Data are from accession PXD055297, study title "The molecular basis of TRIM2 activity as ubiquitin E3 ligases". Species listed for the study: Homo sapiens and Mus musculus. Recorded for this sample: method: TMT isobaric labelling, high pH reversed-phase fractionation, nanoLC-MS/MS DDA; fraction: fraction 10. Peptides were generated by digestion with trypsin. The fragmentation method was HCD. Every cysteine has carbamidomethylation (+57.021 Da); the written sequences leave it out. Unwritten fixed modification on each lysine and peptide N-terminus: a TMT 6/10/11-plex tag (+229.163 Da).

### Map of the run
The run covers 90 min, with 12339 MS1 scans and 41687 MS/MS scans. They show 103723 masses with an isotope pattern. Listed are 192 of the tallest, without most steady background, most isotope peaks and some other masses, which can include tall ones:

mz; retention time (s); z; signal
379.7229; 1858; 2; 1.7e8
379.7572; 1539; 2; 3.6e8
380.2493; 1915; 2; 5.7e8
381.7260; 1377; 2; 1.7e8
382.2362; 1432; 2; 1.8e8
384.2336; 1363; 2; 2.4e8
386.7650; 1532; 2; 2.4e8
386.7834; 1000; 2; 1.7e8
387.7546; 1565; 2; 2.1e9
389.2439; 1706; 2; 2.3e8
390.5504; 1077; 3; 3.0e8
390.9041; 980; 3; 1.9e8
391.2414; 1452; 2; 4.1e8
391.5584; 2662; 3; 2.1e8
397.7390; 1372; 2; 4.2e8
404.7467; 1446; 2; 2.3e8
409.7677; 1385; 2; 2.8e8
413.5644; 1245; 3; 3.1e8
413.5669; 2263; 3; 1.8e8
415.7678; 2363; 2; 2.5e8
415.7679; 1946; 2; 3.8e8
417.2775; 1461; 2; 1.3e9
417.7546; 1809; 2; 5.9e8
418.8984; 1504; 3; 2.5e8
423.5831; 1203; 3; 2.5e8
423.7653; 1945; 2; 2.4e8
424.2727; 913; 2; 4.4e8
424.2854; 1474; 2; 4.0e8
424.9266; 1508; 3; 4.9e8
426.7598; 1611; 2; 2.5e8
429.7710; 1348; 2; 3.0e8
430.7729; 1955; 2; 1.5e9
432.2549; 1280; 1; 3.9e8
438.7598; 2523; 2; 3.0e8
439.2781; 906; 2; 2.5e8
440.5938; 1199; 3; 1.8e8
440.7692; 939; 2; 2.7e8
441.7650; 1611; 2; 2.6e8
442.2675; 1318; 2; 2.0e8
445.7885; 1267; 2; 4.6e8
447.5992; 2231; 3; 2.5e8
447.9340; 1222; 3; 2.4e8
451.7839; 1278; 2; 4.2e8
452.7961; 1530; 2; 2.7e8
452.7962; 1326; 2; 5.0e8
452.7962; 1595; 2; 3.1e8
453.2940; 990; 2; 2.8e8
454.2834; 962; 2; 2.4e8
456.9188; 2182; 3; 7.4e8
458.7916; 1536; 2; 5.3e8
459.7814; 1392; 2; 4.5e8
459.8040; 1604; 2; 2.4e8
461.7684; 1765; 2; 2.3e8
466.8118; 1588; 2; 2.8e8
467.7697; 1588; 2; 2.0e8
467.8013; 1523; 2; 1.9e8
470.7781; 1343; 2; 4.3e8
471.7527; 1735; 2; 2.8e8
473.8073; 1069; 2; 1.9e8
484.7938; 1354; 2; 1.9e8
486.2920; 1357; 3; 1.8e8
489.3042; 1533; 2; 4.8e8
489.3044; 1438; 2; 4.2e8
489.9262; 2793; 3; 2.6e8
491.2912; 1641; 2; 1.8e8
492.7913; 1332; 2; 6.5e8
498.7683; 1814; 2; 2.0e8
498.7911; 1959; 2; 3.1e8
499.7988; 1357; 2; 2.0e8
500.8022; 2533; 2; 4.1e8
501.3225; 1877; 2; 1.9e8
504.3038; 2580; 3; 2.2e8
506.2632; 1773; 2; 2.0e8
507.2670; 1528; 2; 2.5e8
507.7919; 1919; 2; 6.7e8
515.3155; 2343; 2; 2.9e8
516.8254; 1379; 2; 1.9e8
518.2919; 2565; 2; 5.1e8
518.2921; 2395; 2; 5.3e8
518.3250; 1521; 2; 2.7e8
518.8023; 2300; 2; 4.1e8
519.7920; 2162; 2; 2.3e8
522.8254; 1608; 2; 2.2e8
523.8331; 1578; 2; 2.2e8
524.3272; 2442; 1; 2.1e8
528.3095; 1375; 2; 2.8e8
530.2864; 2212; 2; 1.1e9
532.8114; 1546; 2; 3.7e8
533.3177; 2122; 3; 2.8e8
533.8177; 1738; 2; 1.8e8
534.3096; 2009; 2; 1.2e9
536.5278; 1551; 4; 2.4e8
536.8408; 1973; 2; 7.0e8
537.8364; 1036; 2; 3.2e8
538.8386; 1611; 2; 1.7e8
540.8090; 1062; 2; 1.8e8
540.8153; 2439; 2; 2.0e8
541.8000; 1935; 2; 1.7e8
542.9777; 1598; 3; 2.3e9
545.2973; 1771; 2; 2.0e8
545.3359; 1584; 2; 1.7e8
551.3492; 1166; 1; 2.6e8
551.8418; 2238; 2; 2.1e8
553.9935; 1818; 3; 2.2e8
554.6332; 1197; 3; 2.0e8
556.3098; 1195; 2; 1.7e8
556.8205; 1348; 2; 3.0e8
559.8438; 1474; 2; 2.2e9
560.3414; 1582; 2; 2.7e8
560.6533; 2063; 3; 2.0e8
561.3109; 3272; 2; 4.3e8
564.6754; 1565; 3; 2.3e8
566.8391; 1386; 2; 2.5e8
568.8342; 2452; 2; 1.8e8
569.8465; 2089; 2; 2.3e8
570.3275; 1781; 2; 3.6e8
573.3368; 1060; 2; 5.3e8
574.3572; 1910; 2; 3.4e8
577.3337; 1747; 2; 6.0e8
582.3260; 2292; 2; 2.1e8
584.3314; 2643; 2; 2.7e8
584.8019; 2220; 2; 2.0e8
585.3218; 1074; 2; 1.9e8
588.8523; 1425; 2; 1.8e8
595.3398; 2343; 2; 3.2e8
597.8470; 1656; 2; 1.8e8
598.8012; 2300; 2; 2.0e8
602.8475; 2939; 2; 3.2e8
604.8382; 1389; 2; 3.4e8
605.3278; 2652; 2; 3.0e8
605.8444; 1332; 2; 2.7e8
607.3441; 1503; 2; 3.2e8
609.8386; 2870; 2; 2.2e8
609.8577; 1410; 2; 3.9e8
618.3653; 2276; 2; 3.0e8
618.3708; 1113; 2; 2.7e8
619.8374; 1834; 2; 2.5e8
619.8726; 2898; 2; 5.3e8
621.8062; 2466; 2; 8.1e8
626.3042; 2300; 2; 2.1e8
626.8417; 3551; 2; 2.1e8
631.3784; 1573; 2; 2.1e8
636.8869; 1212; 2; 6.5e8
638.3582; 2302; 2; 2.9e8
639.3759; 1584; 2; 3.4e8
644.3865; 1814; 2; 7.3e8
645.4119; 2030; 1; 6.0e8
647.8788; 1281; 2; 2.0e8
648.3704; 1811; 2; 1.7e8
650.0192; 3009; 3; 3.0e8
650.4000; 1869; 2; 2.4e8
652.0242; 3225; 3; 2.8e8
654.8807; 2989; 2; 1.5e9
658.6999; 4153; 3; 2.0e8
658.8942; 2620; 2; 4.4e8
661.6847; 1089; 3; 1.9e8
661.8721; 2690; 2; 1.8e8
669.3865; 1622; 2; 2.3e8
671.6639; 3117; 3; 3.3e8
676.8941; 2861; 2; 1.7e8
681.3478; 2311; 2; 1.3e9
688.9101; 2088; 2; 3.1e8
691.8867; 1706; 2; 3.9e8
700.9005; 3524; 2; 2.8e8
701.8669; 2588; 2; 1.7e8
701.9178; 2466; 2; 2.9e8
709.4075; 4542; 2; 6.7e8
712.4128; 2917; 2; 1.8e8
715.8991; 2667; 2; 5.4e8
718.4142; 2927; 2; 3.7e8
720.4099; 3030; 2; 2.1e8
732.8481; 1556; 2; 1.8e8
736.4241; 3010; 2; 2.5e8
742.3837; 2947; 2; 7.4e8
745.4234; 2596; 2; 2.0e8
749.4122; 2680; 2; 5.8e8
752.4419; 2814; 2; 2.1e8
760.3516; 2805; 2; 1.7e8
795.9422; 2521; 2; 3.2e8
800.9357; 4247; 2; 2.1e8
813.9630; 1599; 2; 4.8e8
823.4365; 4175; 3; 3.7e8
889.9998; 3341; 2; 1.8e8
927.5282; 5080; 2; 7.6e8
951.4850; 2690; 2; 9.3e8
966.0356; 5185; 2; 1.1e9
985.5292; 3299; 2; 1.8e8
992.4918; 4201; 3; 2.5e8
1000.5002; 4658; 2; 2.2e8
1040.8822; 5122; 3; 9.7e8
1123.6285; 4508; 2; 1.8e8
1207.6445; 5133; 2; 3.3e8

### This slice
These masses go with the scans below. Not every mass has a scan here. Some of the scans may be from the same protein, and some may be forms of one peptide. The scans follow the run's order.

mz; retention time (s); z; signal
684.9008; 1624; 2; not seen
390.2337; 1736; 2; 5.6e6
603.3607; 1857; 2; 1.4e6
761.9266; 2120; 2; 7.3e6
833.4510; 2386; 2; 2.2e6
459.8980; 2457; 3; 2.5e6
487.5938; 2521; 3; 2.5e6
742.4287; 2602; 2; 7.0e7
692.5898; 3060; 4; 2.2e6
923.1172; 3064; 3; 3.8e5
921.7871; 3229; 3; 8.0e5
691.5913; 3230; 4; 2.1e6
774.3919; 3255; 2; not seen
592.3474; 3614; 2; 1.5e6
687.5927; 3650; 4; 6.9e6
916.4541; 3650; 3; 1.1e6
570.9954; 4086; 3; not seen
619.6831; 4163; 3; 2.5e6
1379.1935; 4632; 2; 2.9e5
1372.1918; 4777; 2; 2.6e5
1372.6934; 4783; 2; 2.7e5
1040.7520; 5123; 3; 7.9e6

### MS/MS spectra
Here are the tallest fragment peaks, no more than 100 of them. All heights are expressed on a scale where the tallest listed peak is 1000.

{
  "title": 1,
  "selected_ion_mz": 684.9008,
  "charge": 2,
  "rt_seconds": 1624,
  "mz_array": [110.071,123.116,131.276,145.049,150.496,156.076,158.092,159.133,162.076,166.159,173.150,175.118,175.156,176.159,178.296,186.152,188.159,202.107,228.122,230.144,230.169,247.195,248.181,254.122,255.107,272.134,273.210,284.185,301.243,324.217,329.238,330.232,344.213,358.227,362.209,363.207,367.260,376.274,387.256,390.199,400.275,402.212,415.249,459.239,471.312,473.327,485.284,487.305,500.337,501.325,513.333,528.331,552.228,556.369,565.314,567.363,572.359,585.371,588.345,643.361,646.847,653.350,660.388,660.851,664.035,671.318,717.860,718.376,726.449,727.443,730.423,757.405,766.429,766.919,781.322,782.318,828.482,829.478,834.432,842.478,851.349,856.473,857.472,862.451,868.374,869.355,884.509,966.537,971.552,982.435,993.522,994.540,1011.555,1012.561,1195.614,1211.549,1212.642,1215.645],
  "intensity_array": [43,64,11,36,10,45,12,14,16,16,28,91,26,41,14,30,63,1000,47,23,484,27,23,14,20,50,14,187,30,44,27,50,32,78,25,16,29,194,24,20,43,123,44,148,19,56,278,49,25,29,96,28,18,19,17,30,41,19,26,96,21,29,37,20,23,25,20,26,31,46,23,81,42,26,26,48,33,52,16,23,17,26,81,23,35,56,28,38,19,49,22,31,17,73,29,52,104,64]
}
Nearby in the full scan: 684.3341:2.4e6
Candidate: QGLDNVHK (very strong, 99%)
Source protein: Kinesin light chain 1 (Klc1, O88447)
Peak identities: intact tag (230.17), y1 (376.27), b4 (643.36), y2 (513.33), b5 (757.41), b1 (358.23), a1 (330.23), b2 (415.25), immonium H (110.07), y7-NH3 (994.54), y4 (726.45), b3 (528.33), b6 (856.47), a3 (500.34), a2 (387.26), b7 (993.52)

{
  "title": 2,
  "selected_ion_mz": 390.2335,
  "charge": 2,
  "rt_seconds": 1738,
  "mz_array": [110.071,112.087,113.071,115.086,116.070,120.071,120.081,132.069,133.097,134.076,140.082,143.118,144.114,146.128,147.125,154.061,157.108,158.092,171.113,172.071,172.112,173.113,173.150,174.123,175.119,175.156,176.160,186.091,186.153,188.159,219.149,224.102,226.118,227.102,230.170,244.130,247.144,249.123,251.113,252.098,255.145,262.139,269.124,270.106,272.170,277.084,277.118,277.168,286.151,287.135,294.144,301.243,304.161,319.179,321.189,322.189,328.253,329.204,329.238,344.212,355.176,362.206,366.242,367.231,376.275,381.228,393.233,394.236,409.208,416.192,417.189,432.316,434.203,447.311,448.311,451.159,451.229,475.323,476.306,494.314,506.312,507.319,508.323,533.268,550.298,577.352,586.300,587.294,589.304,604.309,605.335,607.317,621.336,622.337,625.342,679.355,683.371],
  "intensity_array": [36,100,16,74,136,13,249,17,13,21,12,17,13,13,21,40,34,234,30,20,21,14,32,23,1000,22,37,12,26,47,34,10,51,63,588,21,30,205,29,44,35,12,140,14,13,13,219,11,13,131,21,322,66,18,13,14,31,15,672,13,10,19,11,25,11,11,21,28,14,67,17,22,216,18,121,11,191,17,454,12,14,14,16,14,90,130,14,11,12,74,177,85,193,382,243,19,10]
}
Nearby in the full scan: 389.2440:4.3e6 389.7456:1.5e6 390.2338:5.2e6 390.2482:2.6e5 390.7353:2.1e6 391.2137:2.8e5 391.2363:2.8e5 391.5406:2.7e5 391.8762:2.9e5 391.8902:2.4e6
Candidate: not identified

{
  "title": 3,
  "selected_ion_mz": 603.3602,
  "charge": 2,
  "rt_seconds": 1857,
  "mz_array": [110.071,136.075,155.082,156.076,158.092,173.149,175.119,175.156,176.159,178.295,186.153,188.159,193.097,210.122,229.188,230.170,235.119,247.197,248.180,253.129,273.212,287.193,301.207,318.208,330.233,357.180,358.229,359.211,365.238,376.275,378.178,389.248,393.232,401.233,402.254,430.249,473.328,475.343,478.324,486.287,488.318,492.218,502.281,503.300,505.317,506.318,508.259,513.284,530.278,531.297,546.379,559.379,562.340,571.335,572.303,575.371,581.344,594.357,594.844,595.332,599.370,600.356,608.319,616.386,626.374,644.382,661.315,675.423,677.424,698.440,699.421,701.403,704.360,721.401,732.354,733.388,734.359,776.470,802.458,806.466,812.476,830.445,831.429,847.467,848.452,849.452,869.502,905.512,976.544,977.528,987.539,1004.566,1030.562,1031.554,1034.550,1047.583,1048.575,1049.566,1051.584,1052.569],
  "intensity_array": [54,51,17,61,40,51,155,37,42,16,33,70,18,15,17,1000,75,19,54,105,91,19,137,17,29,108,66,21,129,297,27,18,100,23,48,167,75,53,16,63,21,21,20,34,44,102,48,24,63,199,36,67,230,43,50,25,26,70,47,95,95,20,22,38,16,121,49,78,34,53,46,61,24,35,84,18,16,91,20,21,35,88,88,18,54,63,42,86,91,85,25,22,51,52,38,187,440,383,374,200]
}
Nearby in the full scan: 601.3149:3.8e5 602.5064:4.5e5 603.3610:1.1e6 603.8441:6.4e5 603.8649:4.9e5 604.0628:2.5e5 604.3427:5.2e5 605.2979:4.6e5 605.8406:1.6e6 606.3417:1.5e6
Candidate: AETIGEK (very strong, 99%)
Source protein: High mobility group AT-hook 2 (Hmga2, Q6NSP9)
Peak identities: intact tag (230.17), y1 (376.28), y3 (562.34), b3 (531.30), b2 (430.25), b1 (301.21), b4 (644.38), a1 (273.21), y5 (776.47), b6 (830.45), y6 (905.51), y4 (675.42), precursor-H2O++ (594.36), b5 (701.40), a2 (402.25), precursor-NH3++ (594.84), y2 (505.32), a4 (616.39), a3 (503.30), b3-H2O (513.28), b4-H2O (626.37)

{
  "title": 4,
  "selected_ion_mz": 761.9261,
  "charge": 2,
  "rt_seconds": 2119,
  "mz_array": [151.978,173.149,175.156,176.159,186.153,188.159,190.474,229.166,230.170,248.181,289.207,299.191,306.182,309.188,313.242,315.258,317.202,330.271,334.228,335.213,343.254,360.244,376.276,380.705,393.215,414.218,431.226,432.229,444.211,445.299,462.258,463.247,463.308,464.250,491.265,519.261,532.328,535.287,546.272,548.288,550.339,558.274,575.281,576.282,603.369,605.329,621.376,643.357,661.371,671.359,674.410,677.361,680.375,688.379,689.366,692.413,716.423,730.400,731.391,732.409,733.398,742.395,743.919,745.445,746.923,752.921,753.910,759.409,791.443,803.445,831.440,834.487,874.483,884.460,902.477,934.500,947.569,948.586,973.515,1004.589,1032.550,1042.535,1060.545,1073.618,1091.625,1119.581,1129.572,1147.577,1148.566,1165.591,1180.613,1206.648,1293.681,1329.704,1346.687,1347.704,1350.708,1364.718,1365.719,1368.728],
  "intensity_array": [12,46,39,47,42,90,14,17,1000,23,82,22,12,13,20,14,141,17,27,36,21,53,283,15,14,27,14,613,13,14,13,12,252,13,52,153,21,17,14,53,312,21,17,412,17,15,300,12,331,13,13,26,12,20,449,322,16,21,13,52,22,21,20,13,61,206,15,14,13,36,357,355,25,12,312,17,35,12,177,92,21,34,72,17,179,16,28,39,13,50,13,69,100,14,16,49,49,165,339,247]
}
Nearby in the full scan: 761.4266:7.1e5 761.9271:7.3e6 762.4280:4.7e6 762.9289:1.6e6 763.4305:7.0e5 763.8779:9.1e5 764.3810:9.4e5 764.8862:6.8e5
Candidate: SDSGIAAAASSK (very strong, 99%)
Source protein: Zinc finger protein 532 (Znf532, Q6NXK2)
Peak identities: intact tag (230.17), b2 (432.23), b5 (689.37), b4 (576.28), b7 (831.44), y7 (834.49), a5 (661.37), y5 (692.41), b8 (902.48), y3 (550.34), y4 (621.38), y1 (376.28), y2 (463.31), precursor-H2O++ (752.92), y10 (1091.63), b9 (973.52), b3 (519.26), b1 (317.20), y9 (1004.59), a1 (289.21), b10 (1060.55), y11 (1206.65), a4 (548.29), a3 (491.27), b11 (1147.58), a7 (803.45), y8 (947.57), b10-H2O (1042.54), b11-H2O (1129.57), b2-H2O (414.22), a8 (874.48), b6-H2O (742.40), b4-H2O (558.27), y3-H2O (532.33), a10 (1032.55), y10-H2O (1073.62), y4-H2O (603.37), a11 (1119.58), y2-H2O (445.30), y6-H2O (745.45), b5-H2O (671.36), b8-H2O (884.46)

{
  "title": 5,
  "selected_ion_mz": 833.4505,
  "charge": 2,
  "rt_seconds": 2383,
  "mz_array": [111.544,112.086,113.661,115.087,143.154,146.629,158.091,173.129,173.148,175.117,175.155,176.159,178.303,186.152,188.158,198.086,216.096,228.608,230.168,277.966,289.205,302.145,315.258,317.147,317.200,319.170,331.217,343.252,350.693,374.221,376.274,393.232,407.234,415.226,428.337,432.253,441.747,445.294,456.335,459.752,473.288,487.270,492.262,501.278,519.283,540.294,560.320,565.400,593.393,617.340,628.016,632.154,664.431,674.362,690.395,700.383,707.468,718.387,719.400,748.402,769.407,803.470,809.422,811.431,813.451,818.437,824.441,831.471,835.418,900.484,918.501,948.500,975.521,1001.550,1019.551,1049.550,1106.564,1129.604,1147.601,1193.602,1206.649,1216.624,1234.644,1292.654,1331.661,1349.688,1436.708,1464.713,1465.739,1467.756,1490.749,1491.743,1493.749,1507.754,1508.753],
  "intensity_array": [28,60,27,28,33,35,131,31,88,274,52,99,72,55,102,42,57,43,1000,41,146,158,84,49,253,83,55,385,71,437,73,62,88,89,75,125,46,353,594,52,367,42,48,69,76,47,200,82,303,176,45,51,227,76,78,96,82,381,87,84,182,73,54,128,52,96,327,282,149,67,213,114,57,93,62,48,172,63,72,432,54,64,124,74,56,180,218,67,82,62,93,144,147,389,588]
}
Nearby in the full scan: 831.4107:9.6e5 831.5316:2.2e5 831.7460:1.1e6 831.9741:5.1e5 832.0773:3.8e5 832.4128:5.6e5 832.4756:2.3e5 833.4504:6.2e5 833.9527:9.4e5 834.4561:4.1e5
Candidate: SGVSGTLSTQSLGSR (very strong, 99%)
Source protein: Protein Aster-A (Gramd1a, Q8VEF1)
Peak identities: intact tag (230.17), b2 (374.22), y12 (1193.60), b6 (718.39), b3 (473.29), a3 (445.29), precursor-H2O++ (824.44), b7 (831.47), y1 (175.12), b1 (317.20), b8 (918.50), b4 (560.32), y14 (1349.69), b5 (617.34), y11 (1106.56), y3-NH3 (302.15), y8 (835.42), a1 (289.21), y1-NH3 (158.09), y4 (432.25), b11 (1234.64), y9 (948.50), b6-H2O (700.38), y4-NH3 (415.23), y3 (319.17), a6 (690.40), y5 (519.28), b10 (1147.60), y5-H2O (501.28), b8-H2O (900.48), b11-H2O (1216.62), b10-H2O (1129.60), b9 (1019.55), immonium R-NH3 (112.09), int. QS (216.10), a11 (1206.65), y10 (1049.55), int. QS-H2O (198.09)

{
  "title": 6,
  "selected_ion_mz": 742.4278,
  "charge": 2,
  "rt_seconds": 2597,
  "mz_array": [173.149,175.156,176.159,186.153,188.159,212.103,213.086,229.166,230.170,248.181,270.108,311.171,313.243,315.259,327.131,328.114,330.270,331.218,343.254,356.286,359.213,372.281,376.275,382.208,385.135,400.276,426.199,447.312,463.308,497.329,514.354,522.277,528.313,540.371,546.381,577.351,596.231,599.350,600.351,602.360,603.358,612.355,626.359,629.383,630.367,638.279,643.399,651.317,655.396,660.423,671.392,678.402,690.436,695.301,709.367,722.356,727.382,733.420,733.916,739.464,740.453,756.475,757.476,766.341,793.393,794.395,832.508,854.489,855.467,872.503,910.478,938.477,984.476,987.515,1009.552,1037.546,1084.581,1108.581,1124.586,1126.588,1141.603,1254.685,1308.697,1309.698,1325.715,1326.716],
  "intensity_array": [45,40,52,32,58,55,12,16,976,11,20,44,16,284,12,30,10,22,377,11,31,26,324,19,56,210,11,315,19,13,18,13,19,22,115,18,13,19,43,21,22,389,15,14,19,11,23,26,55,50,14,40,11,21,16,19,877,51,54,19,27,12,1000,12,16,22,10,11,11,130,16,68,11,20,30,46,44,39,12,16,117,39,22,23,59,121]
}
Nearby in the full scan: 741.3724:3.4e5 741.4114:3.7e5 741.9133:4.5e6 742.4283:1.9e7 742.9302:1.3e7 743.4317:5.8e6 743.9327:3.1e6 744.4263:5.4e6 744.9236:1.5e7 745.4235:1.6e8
Candidate: LGPDDPNVAK (very strong, 99%)
Source protein: a variant or close relative of Kinesin light chain 1 (Klc1, O88447)
Peak identities: y5 (757.48), intact tag (230.17), b5 (727.38), b4 (612.36), b1 (343.25), y1 (376.28), y2 (447.31), a1 (315.26), b2 (400.28), y6 (872.50), y9 (1141.60), y3 (546.38), b7 (938.48), int. GPDD (385.14), int. PN (212.10), precursor-NH3++ (733.92), precursor-H2O++ (733.42), y4 (660.42), b8 (1037.55), y8 (1084.58), int. PNV (311.17), b9 (1108.58), int. PDD (328.11), a8 (1009.55), y5-NH3 (740.45), a2 (372.28), y4-NH3 (643.40), int. GPD (270.11), int. PNVA (382.21), a7 (910.48), b5-H2O (709.37), b3 (497.33), int. DPN (327.13), y9-NH3 (1124.59), int. PD (213.09), int. PDDPNV (638.28), y6-H2O (854.49), int. DPNV (426.20)

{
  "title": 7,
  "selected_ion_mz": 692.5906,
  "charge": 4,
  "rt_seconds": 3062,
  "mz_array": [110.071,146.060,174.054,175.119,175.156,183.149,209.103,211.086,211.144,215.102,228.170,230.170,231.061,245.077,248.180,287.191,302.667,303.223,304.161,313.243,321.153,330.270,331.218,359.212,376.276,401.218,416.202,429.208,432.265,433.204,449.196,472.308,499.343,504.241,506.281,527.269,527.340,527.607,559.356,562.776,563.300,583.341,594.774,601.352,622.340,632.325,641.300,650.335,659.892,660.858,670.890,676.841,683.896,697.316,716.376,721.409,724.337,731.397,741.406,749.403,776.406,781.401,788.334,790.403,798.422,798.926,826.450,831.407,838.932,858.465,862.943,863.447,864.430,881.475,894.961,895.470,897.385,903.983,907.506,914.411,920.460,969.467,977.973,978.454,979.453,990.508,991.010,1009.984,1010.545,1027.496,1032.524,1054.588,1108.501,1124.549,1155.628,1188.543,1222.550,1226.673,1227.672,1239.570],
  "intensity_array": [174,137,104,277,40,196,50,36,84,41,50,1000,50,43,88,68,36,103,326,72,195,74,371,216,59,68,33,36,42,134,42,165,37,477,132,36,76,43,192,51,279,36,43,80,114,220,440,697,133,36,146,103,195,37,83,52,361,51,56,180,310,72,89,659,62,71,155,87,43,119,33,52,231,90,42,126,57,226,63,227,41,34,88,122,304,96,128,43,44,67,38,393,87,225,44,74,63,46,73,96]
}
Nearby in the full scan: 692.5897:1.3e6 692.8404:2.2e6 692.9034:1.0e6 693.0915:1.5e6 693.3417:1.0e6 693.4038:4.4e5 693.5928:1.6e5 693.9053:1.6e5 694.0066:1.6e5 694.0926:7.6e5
Candidate: EFGSVDDENKPIW[Trp->Kynurenin]M[Oxidation]HAEER (strong, 90%)
Source protein: Kinesin light chain 1 (Klc1, O88447)
Peak identities: intact tag (230.17), b4 (650.34), b10++ (790.40), y4 (504.24), y5 (641.30), a1 (331.22), y6-CH4SO (724.34), y2 (304.16), b7 (979.45), b3 (563.30), y1 (175.12), b6 (864.43), y7-CH4SO (914.41), y9-CH4SO (1124.55), b4-H2O (632.33), b1 (359.21), int. PI-CO (183.15), y5++ (321.15), b5 (749.40), immonium H (110.07), int. NK (472.31), y3 (433.20), b2 (506.28), b13++ iso1 (991.01), b12++ (895.47), a4 (622.34), b13++ (990.51), y6 (788.33), y14-CH4SO++ (977.97), b8 (1108.50), int. PI (211.14), int. DENK (716.38), int. ENK (601.35), y9 (1188.54), b10-H2O++ (781.40), int. PIW[Trp->Kynurenin] (401.22), y8-CH4SO (1027.50), b9 (1222.55), a5 (721.41), y9-CH4SO++ (562.78), b5-H2O (731.40), int. DD (231.06), int. HA (209.10), int. DE (245.08), b11++ (838.93), y14++ (1009.98), y9++ (594.77), int. VD (215.10), int. ENK-H2O (583.34)

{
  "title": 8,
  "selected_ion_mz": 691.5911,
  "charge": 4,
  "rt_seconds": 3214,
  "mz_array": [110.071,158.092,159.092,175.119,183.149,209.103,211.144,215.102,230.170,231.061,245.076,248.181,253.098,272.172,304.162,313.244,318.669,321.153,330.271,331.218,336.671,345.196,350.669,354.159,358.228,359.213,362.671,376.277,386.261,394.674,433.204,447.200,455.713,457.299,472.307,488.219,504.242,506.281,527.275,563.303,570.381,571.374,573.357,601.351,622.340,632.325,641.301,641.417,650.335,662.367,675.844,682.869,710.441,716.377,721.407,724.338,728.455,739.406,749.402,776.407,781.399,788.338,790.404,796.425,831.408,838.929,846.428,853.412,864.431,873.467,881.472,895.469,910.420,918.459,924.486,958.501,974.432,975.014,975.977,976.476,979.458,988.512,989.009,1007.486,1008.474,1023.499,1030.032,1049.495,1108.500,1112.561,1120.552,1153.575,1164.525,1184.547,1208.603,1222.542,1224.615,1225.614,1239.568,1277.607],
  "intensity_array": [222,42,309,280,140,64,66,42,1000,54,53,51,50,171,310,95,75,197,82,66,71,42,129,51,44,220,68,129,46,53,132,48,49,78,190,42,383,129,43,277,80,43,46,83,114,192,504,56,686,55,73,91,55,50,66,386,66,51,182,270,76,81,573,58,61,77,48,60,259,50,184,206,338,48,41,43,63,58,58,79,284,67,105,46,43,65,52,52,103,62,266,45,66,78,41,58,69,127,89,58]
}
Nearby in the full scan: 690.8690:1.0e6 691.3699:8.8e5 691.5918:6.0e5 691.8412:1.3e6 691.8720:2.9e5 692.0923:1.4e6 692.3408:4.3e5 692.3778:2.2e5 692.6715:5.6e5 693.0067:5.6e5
Compared with scan 7, this peptide measures about 4.00 Da lighter. Recurring here: that scan's b12++, y1, y2, y3, y4, y5, y5++ and y6. Shifted by that mass, divided by the ion's charge: that scan's b13++ to 988.51, y9 to 1184.55.
Candidate: EFGSVDDENKPIWM[Oxidation]HAEER (very strong, 99%)
Source protein: Kinesin light chain 1 (Klc1, O88447)
Peak identities: intact tag (230.17), b4 (650.34), b10++ (790.40), y5 (641.30), y6-CH4SO (724.34), y4 (504.24), y7-CH4SO (910.42), y2 (304.16), immonium W (159.09), b7 (979.46), y1 (175.12), b3 (563.30), y9-CH4SO (1120.55), b6 (864.43), immonium H (110.07), b1 (359.21), b12++ (895.47), y5++ (321.15), b4-H2O (632.33), int. NK (472.31), b5 (749.40), int. PI-CO (183.15), y3 (433.20), b2 (506.28), a4 (622.34), b13++ iso1 (989.01), b8 (1108.50), int. ENK (601.35), y6 (788.34), y9 (1184.55), b11++ (838.93), b10-H2O++ (781.40), y6-CH4SO++ (362.67), b13++ (988.51), a5 (721.41), int. PI (211.14), a1 (331.22), y8-CH4SO (1023.50), int. HA (209.10), b9 (1222.54), int. DD (231.06), int. DE (245.08), y6++ (394.67), int. DENK (716.38), b6-H2O (846.43), int. VD (215.10), y1-NH3 (158.09)

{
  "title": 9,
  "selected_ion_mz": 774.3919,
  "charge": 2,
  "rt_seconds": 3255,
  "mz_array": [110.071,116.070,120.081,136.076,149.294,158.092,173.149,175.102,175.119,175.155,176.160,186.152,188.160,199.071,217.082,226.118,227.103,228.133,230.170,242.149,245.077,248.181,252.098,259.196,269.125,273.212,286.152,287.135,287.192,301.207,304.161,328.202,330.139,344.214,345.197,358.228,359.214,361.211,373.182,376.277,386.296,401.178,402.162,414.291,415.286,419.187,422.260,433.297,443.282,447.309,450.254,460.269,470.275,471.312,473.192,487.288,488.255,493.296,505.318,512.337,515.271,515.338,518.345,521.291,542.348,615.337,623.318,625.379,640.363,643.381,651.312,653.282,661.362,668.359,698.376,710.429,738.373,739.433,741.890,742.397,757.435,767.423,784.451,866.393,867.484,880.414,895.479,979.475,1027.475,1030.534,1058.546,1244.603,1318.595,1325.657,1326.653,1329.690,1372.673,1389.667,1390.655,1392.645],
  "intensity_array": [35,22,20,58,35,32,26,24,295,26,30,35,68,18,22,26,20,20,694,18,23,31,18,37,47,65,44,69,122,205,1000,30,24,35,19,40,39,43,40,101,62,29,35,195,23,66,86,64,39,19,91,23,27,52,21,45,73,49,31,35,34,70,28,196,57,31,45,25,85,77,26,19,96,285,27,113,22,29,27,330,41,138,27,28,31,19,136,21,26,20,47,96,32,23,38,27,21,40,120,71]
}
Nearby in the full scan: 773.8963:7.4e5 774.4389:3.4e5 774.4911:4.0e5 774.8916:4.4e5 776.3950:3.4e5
Candidate: GYAFVQYAN[Deamidated]ER (strong, 90%)
Source protein: RNA-binding protein Raly (Raly, Q64012)
Peak identities: y2 (304.16), intact tag (230.17), y1 (175.12), b4 (668.36), b3 (521.29), b5 (767.42), b6 (895.48), b1 (287.19), b9 (1244.60), b2 (450.25), a2 (422.26), a4 (640.36), y2-NH3 (287.14), y3 (419.19), immonium Y (136.08), a3 (493.30), b7 (1058.55), y2-H2O (286.15), a1 (259.20), y3-NH3 (402.16), y1-NH3 (158.09), a6 (867.48), a5 (739.43), y3-H2O (401.18), y8 (1027.48), int. N[Deamidated]E (245.08), int. N[Deamidated]E-CO (217.08), y4-NH3 (473.19), int. VQ (228.13), immonium F (120.08), y5 (653.28), y7 (880.41)

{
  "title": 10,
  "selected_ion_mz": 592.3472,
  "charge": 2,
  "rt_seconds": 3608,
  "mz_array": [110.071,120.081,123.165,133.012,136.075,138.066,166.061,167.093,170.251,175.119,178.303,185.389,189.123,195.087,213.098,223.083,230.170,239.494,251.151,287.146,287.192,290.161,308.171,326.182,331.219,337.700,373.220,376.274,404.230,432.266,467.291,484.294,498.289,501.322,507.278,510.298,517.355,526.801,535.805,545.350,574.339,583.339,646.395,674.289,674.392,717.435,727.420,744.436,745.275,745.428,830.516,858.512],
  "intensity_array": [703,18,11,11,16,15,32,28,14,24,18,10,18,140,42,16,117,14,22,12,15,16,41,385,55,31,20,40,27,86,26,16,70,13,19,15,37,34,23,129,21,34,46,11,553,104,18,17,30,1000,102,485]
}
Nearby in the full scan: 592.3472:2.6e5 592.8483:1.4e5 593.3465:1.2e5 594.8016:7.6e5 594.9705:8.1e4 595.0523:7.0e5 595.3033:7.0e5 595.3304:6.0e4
Candidate: TTIEAIHGL (very strong, 99%)
Source protein: COP9 signalosome complex subunit 5 (Cops5, O35864)
Peak identities: b5 (745.43), immonium H (110.07), b4 (674.39), b6 (858.51), y3 (326.18), int. HG (195.09), b3 (545.35), intact tag (230.17), a5 (717.44), a6 (830.52), b2 (432.27), b7++ (498.29), b1 (331.22), a4 (646.40), y3-H2O (308.17), a3 (517.36), b8++ (526.80), precursor-H2O++ (583.34), int. HG-CO (167.09), int. IH (251.15), y2 (189.12), b5-H2O (727.42), y5 (510.30)

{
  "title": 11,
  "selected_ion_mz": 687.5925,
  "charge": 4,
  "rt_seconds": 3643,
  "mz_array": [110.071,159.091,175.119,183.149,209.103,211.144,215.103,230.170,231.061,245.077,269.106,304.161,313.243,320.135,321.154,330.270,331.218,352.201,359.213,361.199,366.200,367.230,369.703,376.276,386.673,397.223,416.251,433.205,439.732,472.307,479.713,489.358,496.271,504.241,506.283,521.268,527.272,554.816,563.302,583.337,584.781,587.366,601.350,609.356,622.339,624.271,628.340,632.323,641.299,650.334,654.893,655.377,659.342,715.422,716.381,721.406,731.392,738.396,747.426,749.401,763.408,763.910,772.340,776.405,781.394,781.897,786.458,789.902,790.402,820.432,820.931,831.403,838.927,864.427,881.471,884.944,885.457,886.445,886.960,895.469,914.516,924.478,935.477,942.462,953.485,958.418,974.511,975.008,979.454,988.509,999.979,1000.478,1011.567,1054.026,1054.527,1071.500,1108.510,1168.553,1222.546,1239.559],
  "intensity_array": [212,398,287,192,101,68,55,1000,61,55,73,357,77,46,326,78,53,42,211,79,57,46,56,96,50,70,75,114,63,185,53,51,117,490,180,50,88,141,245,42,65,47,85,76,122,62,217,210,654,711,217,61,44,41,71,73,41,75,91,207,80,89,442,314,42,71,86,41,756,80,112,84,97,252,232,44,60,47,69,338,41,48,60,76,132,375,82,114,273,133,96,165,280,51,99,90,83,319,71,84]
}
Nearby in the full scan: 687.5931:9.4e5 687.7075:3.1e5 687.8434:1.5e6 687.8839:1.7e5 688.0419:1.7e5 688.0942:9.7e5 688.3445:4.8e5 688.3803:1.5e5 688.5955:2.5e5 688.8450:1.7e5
Against scan 8, this peptide measures about 15.99 Da lighter. Shared peaks include that scan's b12++, b13++, y1, y2, y3, y4, y5 and y5++. Shifted by that mass, divided by the ion's charge: scan 8's y6 to 772.34, y6++ to 386.67, y9 to 1168.55.
Candidate: EFGSVDDENKPIWMHAEER (very strong, 99%)
Source protein: Kinesin light chain 1 (Klc1, O88447)
Peak identities: intact tag (230.17), b10++ (790.40), b4 (650.33), y5 (641.30), y4 (504.24), y6 (772.34), immonium W (159.09), y7 (958.42), y2 (304.16), b12++ (895.47), y5++ (321.15), y9 (1168.55), y1 (175.12), b7 (979.45), b6 (864.43), b3 (563.30), immonium H (110.07), b1 (359.21), b4-H2O (632.32), b5 (749.40), int. PI-CO (183.15), int. NK (472.31), b2 (506.28), y14++ iso1 (1000.48), b13++ (988.51), a4 (622.34), y3 (433.21), y11++ iso1 (820.93), int. HA (209.10), b14++ iso1 (1054.53), b11++ (838.93), y14++ (999.98), y8 (1071.50), y10++ iso1 (763.91), int. ENK (601.35), y10++ (763.41), y11++ (820.43), y13++ (942.46), a5 (721.41), int. MH (269.11), b10-NH3++ (781.90), int. DENK (716.38), b9 (1222.55), int. PIW (397.22), b12-NH3++ (886.96), int. PI (211.14), y9++ (584.78), y5-NH3 (624.27), int. DD (231.06), int. DE (245.08), int. VD (215.10), y7++ (479.71), a1 (331.22), b14++ (1054.03), y6++ (386.67), y12++ (884.94), b10-H2O++ (781.39), int. ENK-H2O (583.34), b5-H2O (731.39)

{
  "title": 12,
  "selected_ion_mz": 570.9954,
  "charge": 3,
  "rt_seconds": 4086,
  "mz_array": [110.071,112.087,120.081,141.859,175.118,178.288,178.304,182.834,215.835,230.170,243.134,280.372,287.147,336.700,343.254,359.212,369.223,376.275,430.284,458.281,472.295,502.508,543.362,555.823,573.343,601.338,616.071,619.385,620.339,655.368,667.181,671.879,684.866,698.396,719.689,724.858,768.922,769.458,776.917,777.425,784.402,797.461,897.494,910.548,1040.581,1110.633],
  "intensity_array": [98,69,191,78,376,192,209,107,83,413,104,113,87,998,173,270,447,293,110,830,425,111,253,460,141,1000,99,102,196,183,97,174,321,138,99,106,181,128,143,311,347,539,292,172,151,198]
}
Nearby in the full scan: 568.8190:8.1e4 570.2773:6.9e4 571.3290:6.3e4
Candidate: LEEPVLEFRPPR (very strong, 99%)
Source protein: Zinc finger protein 532 (Znf532, Q6NXK2)
Peak identities: b3 (601.34), y5++ (336.70), b5 (797.46), y9++ (555.82), y3 (369.22), b2 (472.30), intact tag (230.17), y1 (175.12), y6-NH3 (784.40), y11++ (684.87), y7-NH3 (897.49), y9 (1110.63), y10++ (620.34), immonium F (120.08), y5-NH3 (655.37), b9++ (671.88), b1 (343.25), b6 (910.55), a3 (573.34), b4 (698.40), a5 (769.46), int. LE (243.13), immonium R-NH3 (112.09)

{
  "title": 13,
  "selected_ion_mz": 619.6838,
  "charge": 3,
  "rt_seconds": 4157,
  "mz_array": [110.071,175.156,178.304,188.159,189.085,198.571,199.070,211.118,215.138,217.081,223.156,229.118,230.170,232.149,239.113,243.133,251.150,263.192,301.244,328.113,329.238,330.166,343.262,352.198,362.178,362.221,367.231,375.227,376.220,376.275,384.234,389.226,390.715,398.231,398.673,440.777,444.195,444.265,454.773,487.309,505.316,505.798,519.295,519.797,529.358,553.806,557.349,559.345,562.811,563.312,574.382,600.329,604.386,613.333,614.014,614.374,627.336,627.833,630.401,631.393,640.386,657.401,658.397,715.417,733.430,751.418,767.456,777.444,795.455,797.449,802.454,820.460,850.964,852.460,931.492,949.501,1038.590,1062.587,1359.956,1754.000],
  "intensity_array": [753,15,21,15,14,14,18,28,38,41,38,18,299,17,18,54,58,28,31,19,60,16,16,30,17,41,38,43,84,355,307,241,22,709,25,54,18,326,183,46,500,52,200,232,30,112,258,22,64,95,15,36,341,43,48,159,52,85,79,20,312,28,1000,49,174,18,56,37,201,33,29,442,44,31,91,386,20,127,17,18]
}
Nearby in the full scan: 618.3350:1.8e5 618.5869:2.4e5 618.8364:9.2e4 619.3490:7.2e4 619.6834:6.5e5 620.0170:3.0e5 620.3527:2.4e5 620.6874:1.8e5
Candidate: VDLTHLESEVEK (very strong, 99%)
Source protein: Cyclin-L2 (Ccnl2, Q9JJA7)
Peak identities: b4 (658.40), immonium H (110.07), b5++ (398.23), y2 (505.32), y5 (820.46), y6 (949.50), y1 (376.28), y3 (604.39), b2 (444.27), b4-H2O (640.39), intact tag (230.17), b3 (557.35), b5-H2O++ (389.23), b7++ iso1 (519.80), b5 (795.46), b7++ (519.30), b6++ (454.77), y4 (733.43), y7 (1062.59), b8-H2O++ (553.81), y6-H2O (931.49), a4 (630.40), b8++ (562.81), b1 (329.24), int. HL (251.15), a5 (767.46), int. LE (243.13), b9++ (627.34), y4-H2O (715.42), y2-H2O (487.31), int. ES (217.08), int. LT (215.14), int. HL-CO (223.16), b5-H2O (777.44), y8++ (600.33), a1 (301.24), int. LTH (352.20), a3 (529.36), y5-H2O (802.45), int. TH-CO (211.12), int. ES-H2O (199.07), int. TH (239.11), int. DL (229.12), int. DLT (330.17), int. ES-CO (189.09)

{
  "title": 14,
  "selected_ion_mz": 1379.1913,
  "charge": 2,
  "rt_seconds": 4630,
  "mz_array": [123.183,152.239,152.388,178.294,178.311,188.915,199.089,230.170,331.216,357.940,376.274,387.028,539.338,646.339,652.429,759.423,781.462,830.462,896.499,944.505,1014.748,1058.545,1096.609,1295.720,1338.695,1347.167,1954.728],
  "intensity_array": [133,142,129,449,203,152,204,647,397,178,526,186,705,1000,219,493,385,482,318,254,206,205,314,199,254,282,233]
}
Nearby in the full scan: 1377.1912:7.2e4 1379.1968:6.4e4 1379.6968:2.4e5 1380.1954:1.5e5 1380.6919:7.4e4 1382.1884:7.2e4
Candidate: TWELANNM[Oxidation]QEAQSIDEIYK (very strong, 99%)
Source protein: COP9 signalosome complex subunit 5 (Cops5, O35864)
Peak identities: b3 (646.34), y2 (539.34), intact tag (230.17), y1 (376.27), b4 (759.42), b5 (830.46), b1 (331.22), y4 (781.46), y5 (896.50), y7 (1096.61), b6 (944.51), y3 (652.43), b7 (1058.55)

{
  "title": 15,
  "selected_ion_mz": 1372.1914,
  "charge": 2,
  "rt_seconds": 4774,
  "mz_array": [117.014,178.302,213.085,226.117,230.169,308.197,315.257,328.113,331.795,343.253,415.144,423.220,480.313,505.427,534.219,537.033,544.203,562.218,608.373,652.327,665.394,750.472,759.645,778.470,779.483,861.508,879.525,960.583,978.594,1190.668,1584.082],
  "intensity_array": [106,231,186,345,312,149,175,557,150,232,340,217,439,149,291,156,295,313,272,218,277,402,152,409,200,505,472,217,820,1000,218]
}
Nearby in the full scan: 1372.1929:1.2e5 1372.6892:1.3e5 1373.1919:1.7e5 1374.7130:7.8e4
Candidate: LHQGITVPDPPLDTQPQPDDSFP (strong, 90%)
Source protein: Protein Aster-A (Gramd1a, Q8VEF1)
Peak identities: b9 (1190.67), b7 (978.59), int. PDD (328.11), b6-H2O (861.51), b6 (879.53), b2 (480.31), b5 (778.47), int. QP (226.12), int. PDDS (415.14), y5-H2O (562.22), intact tag (230.17), b4 (665.39), b3 (608.37), b1 (343.25), int. PPLDTQ (652.33), b7-H2O (960.58), int. PD (213.09), a1 (315.26), int. PPL (308.20)

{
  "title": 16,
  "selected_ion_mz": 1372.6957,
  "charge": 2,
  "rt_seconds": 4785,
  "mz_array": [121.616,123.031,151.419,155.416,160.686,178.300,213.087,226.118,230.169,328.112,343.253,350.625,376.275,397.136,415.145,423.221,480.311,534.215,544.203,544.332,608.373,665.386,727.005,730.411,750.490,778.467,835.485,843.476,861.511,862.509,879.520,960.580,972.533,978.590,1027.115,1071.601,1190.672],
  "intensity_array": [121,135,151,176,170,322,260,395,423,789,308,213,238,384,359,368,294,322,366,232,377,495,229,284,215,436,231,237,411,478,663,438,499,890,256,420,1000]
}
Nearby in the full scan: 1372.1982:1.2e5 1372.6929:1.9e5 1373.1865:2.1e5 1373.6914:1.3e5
Candidate: LHQGITVPDPPLDTQPQPDDSFP picked at isotope +1 (strong, 90%)
Source protein: Protein Aster-A (Gramd1a, Q8VEF1)
Peak identities: b9 (1190.67), b7 (978.59), int. PDD (328.11), b6 (879.52), b4 (665.39), b6-NH3 (862.51), b7-H2O (960.58), b5 (778.47), intact tag (230.17), b6-H2O (861.51), int. QP (226.12), b3 (608.37), int. DPPL (423.22), int. PDDS (415.15), b1 (343.25), b2 (480.31), int. PD (213.09)

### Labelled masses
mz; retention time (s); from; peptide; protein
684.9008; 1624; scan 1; QGLDNVHK; Klc1
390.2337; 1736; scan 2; unknown; -
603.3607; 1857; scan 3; AETIGEK; Hmga2
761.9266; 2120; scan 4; SDSGIAAAASSK; Znf532
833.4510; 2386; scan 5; SGVSGTLSTQSLGSR; Gramd1a
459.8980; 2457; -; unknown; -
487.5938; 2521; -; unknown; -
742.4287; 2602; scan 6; LGPDDPNVAK; a variant or close relative of Klc1
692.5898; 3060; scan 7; EFGSVDDENKPIW[Trp->Kynurenin]M[Oxidation]HAEER; Klc1
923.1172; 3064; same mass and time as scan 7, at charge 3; EFGSVDDENKPIW[Trp->Kynurenin]M[Oxidation]HAEER; Klc1
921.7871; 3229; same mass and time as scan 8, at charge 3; EFGSVDDENKPIWM[Oxidation]HAEER; Klc1
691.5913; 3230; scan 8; EFGSVDDENKPIWM[Oxidation]HAEER; Klc1
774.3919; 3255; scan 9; GYAFVQYAN[Deamidated]ER; Raly
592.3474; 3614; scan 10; TTIEAIHGL; Cops5
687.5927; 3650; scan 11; EFGSVDDENKPIWMHAEER; Klc1
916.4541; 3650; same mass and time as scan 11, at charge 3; EFGSVDDENKPIWMHAEER; Klc1
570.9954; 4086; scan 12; LEEPVLEFRPPR; Znf532
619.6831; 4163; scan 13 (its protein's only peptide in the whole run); VDLTHLESEVEK; Ccnl2 (rests on one peptide)
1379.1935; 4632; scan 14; TWELANNM[Oxidation]QEAQSIDEIYK; Cops5
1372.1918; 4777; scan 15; LHQGITVPDPPLDTQPQPDDSFP; Gramd1a
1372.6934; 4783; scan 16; LHQGITVPDPPLDTQPQPDDSFP picked at isotope +1; Gramd1a
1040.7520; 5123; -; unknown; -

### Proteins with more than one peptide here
- Scans 1, 6, 7, 8 and 11: 3 peptides of Kinesin light chain 1 (Klc1, O88447) or of its close relatives.
- Scans 4 and 12: 2 peptides of Zinc finger protein 532 (Znf532, Q6NXK2). These scans cover residues 248-259 and 880-891 of its 1036 residues.
- Scans 5, 15 and 16: 2 peptides of Protein Aster-A (Gramd1a, Q8VEF1). These scans cover residues 54-68 and 700-722 of its 722 residues.
- Scans 10 and 14: 2 peptides of COP9 signalosome complex subunit 5 (Cops5, O35864). These scans cover residues 12-30 and 310-318 of its 334 residues.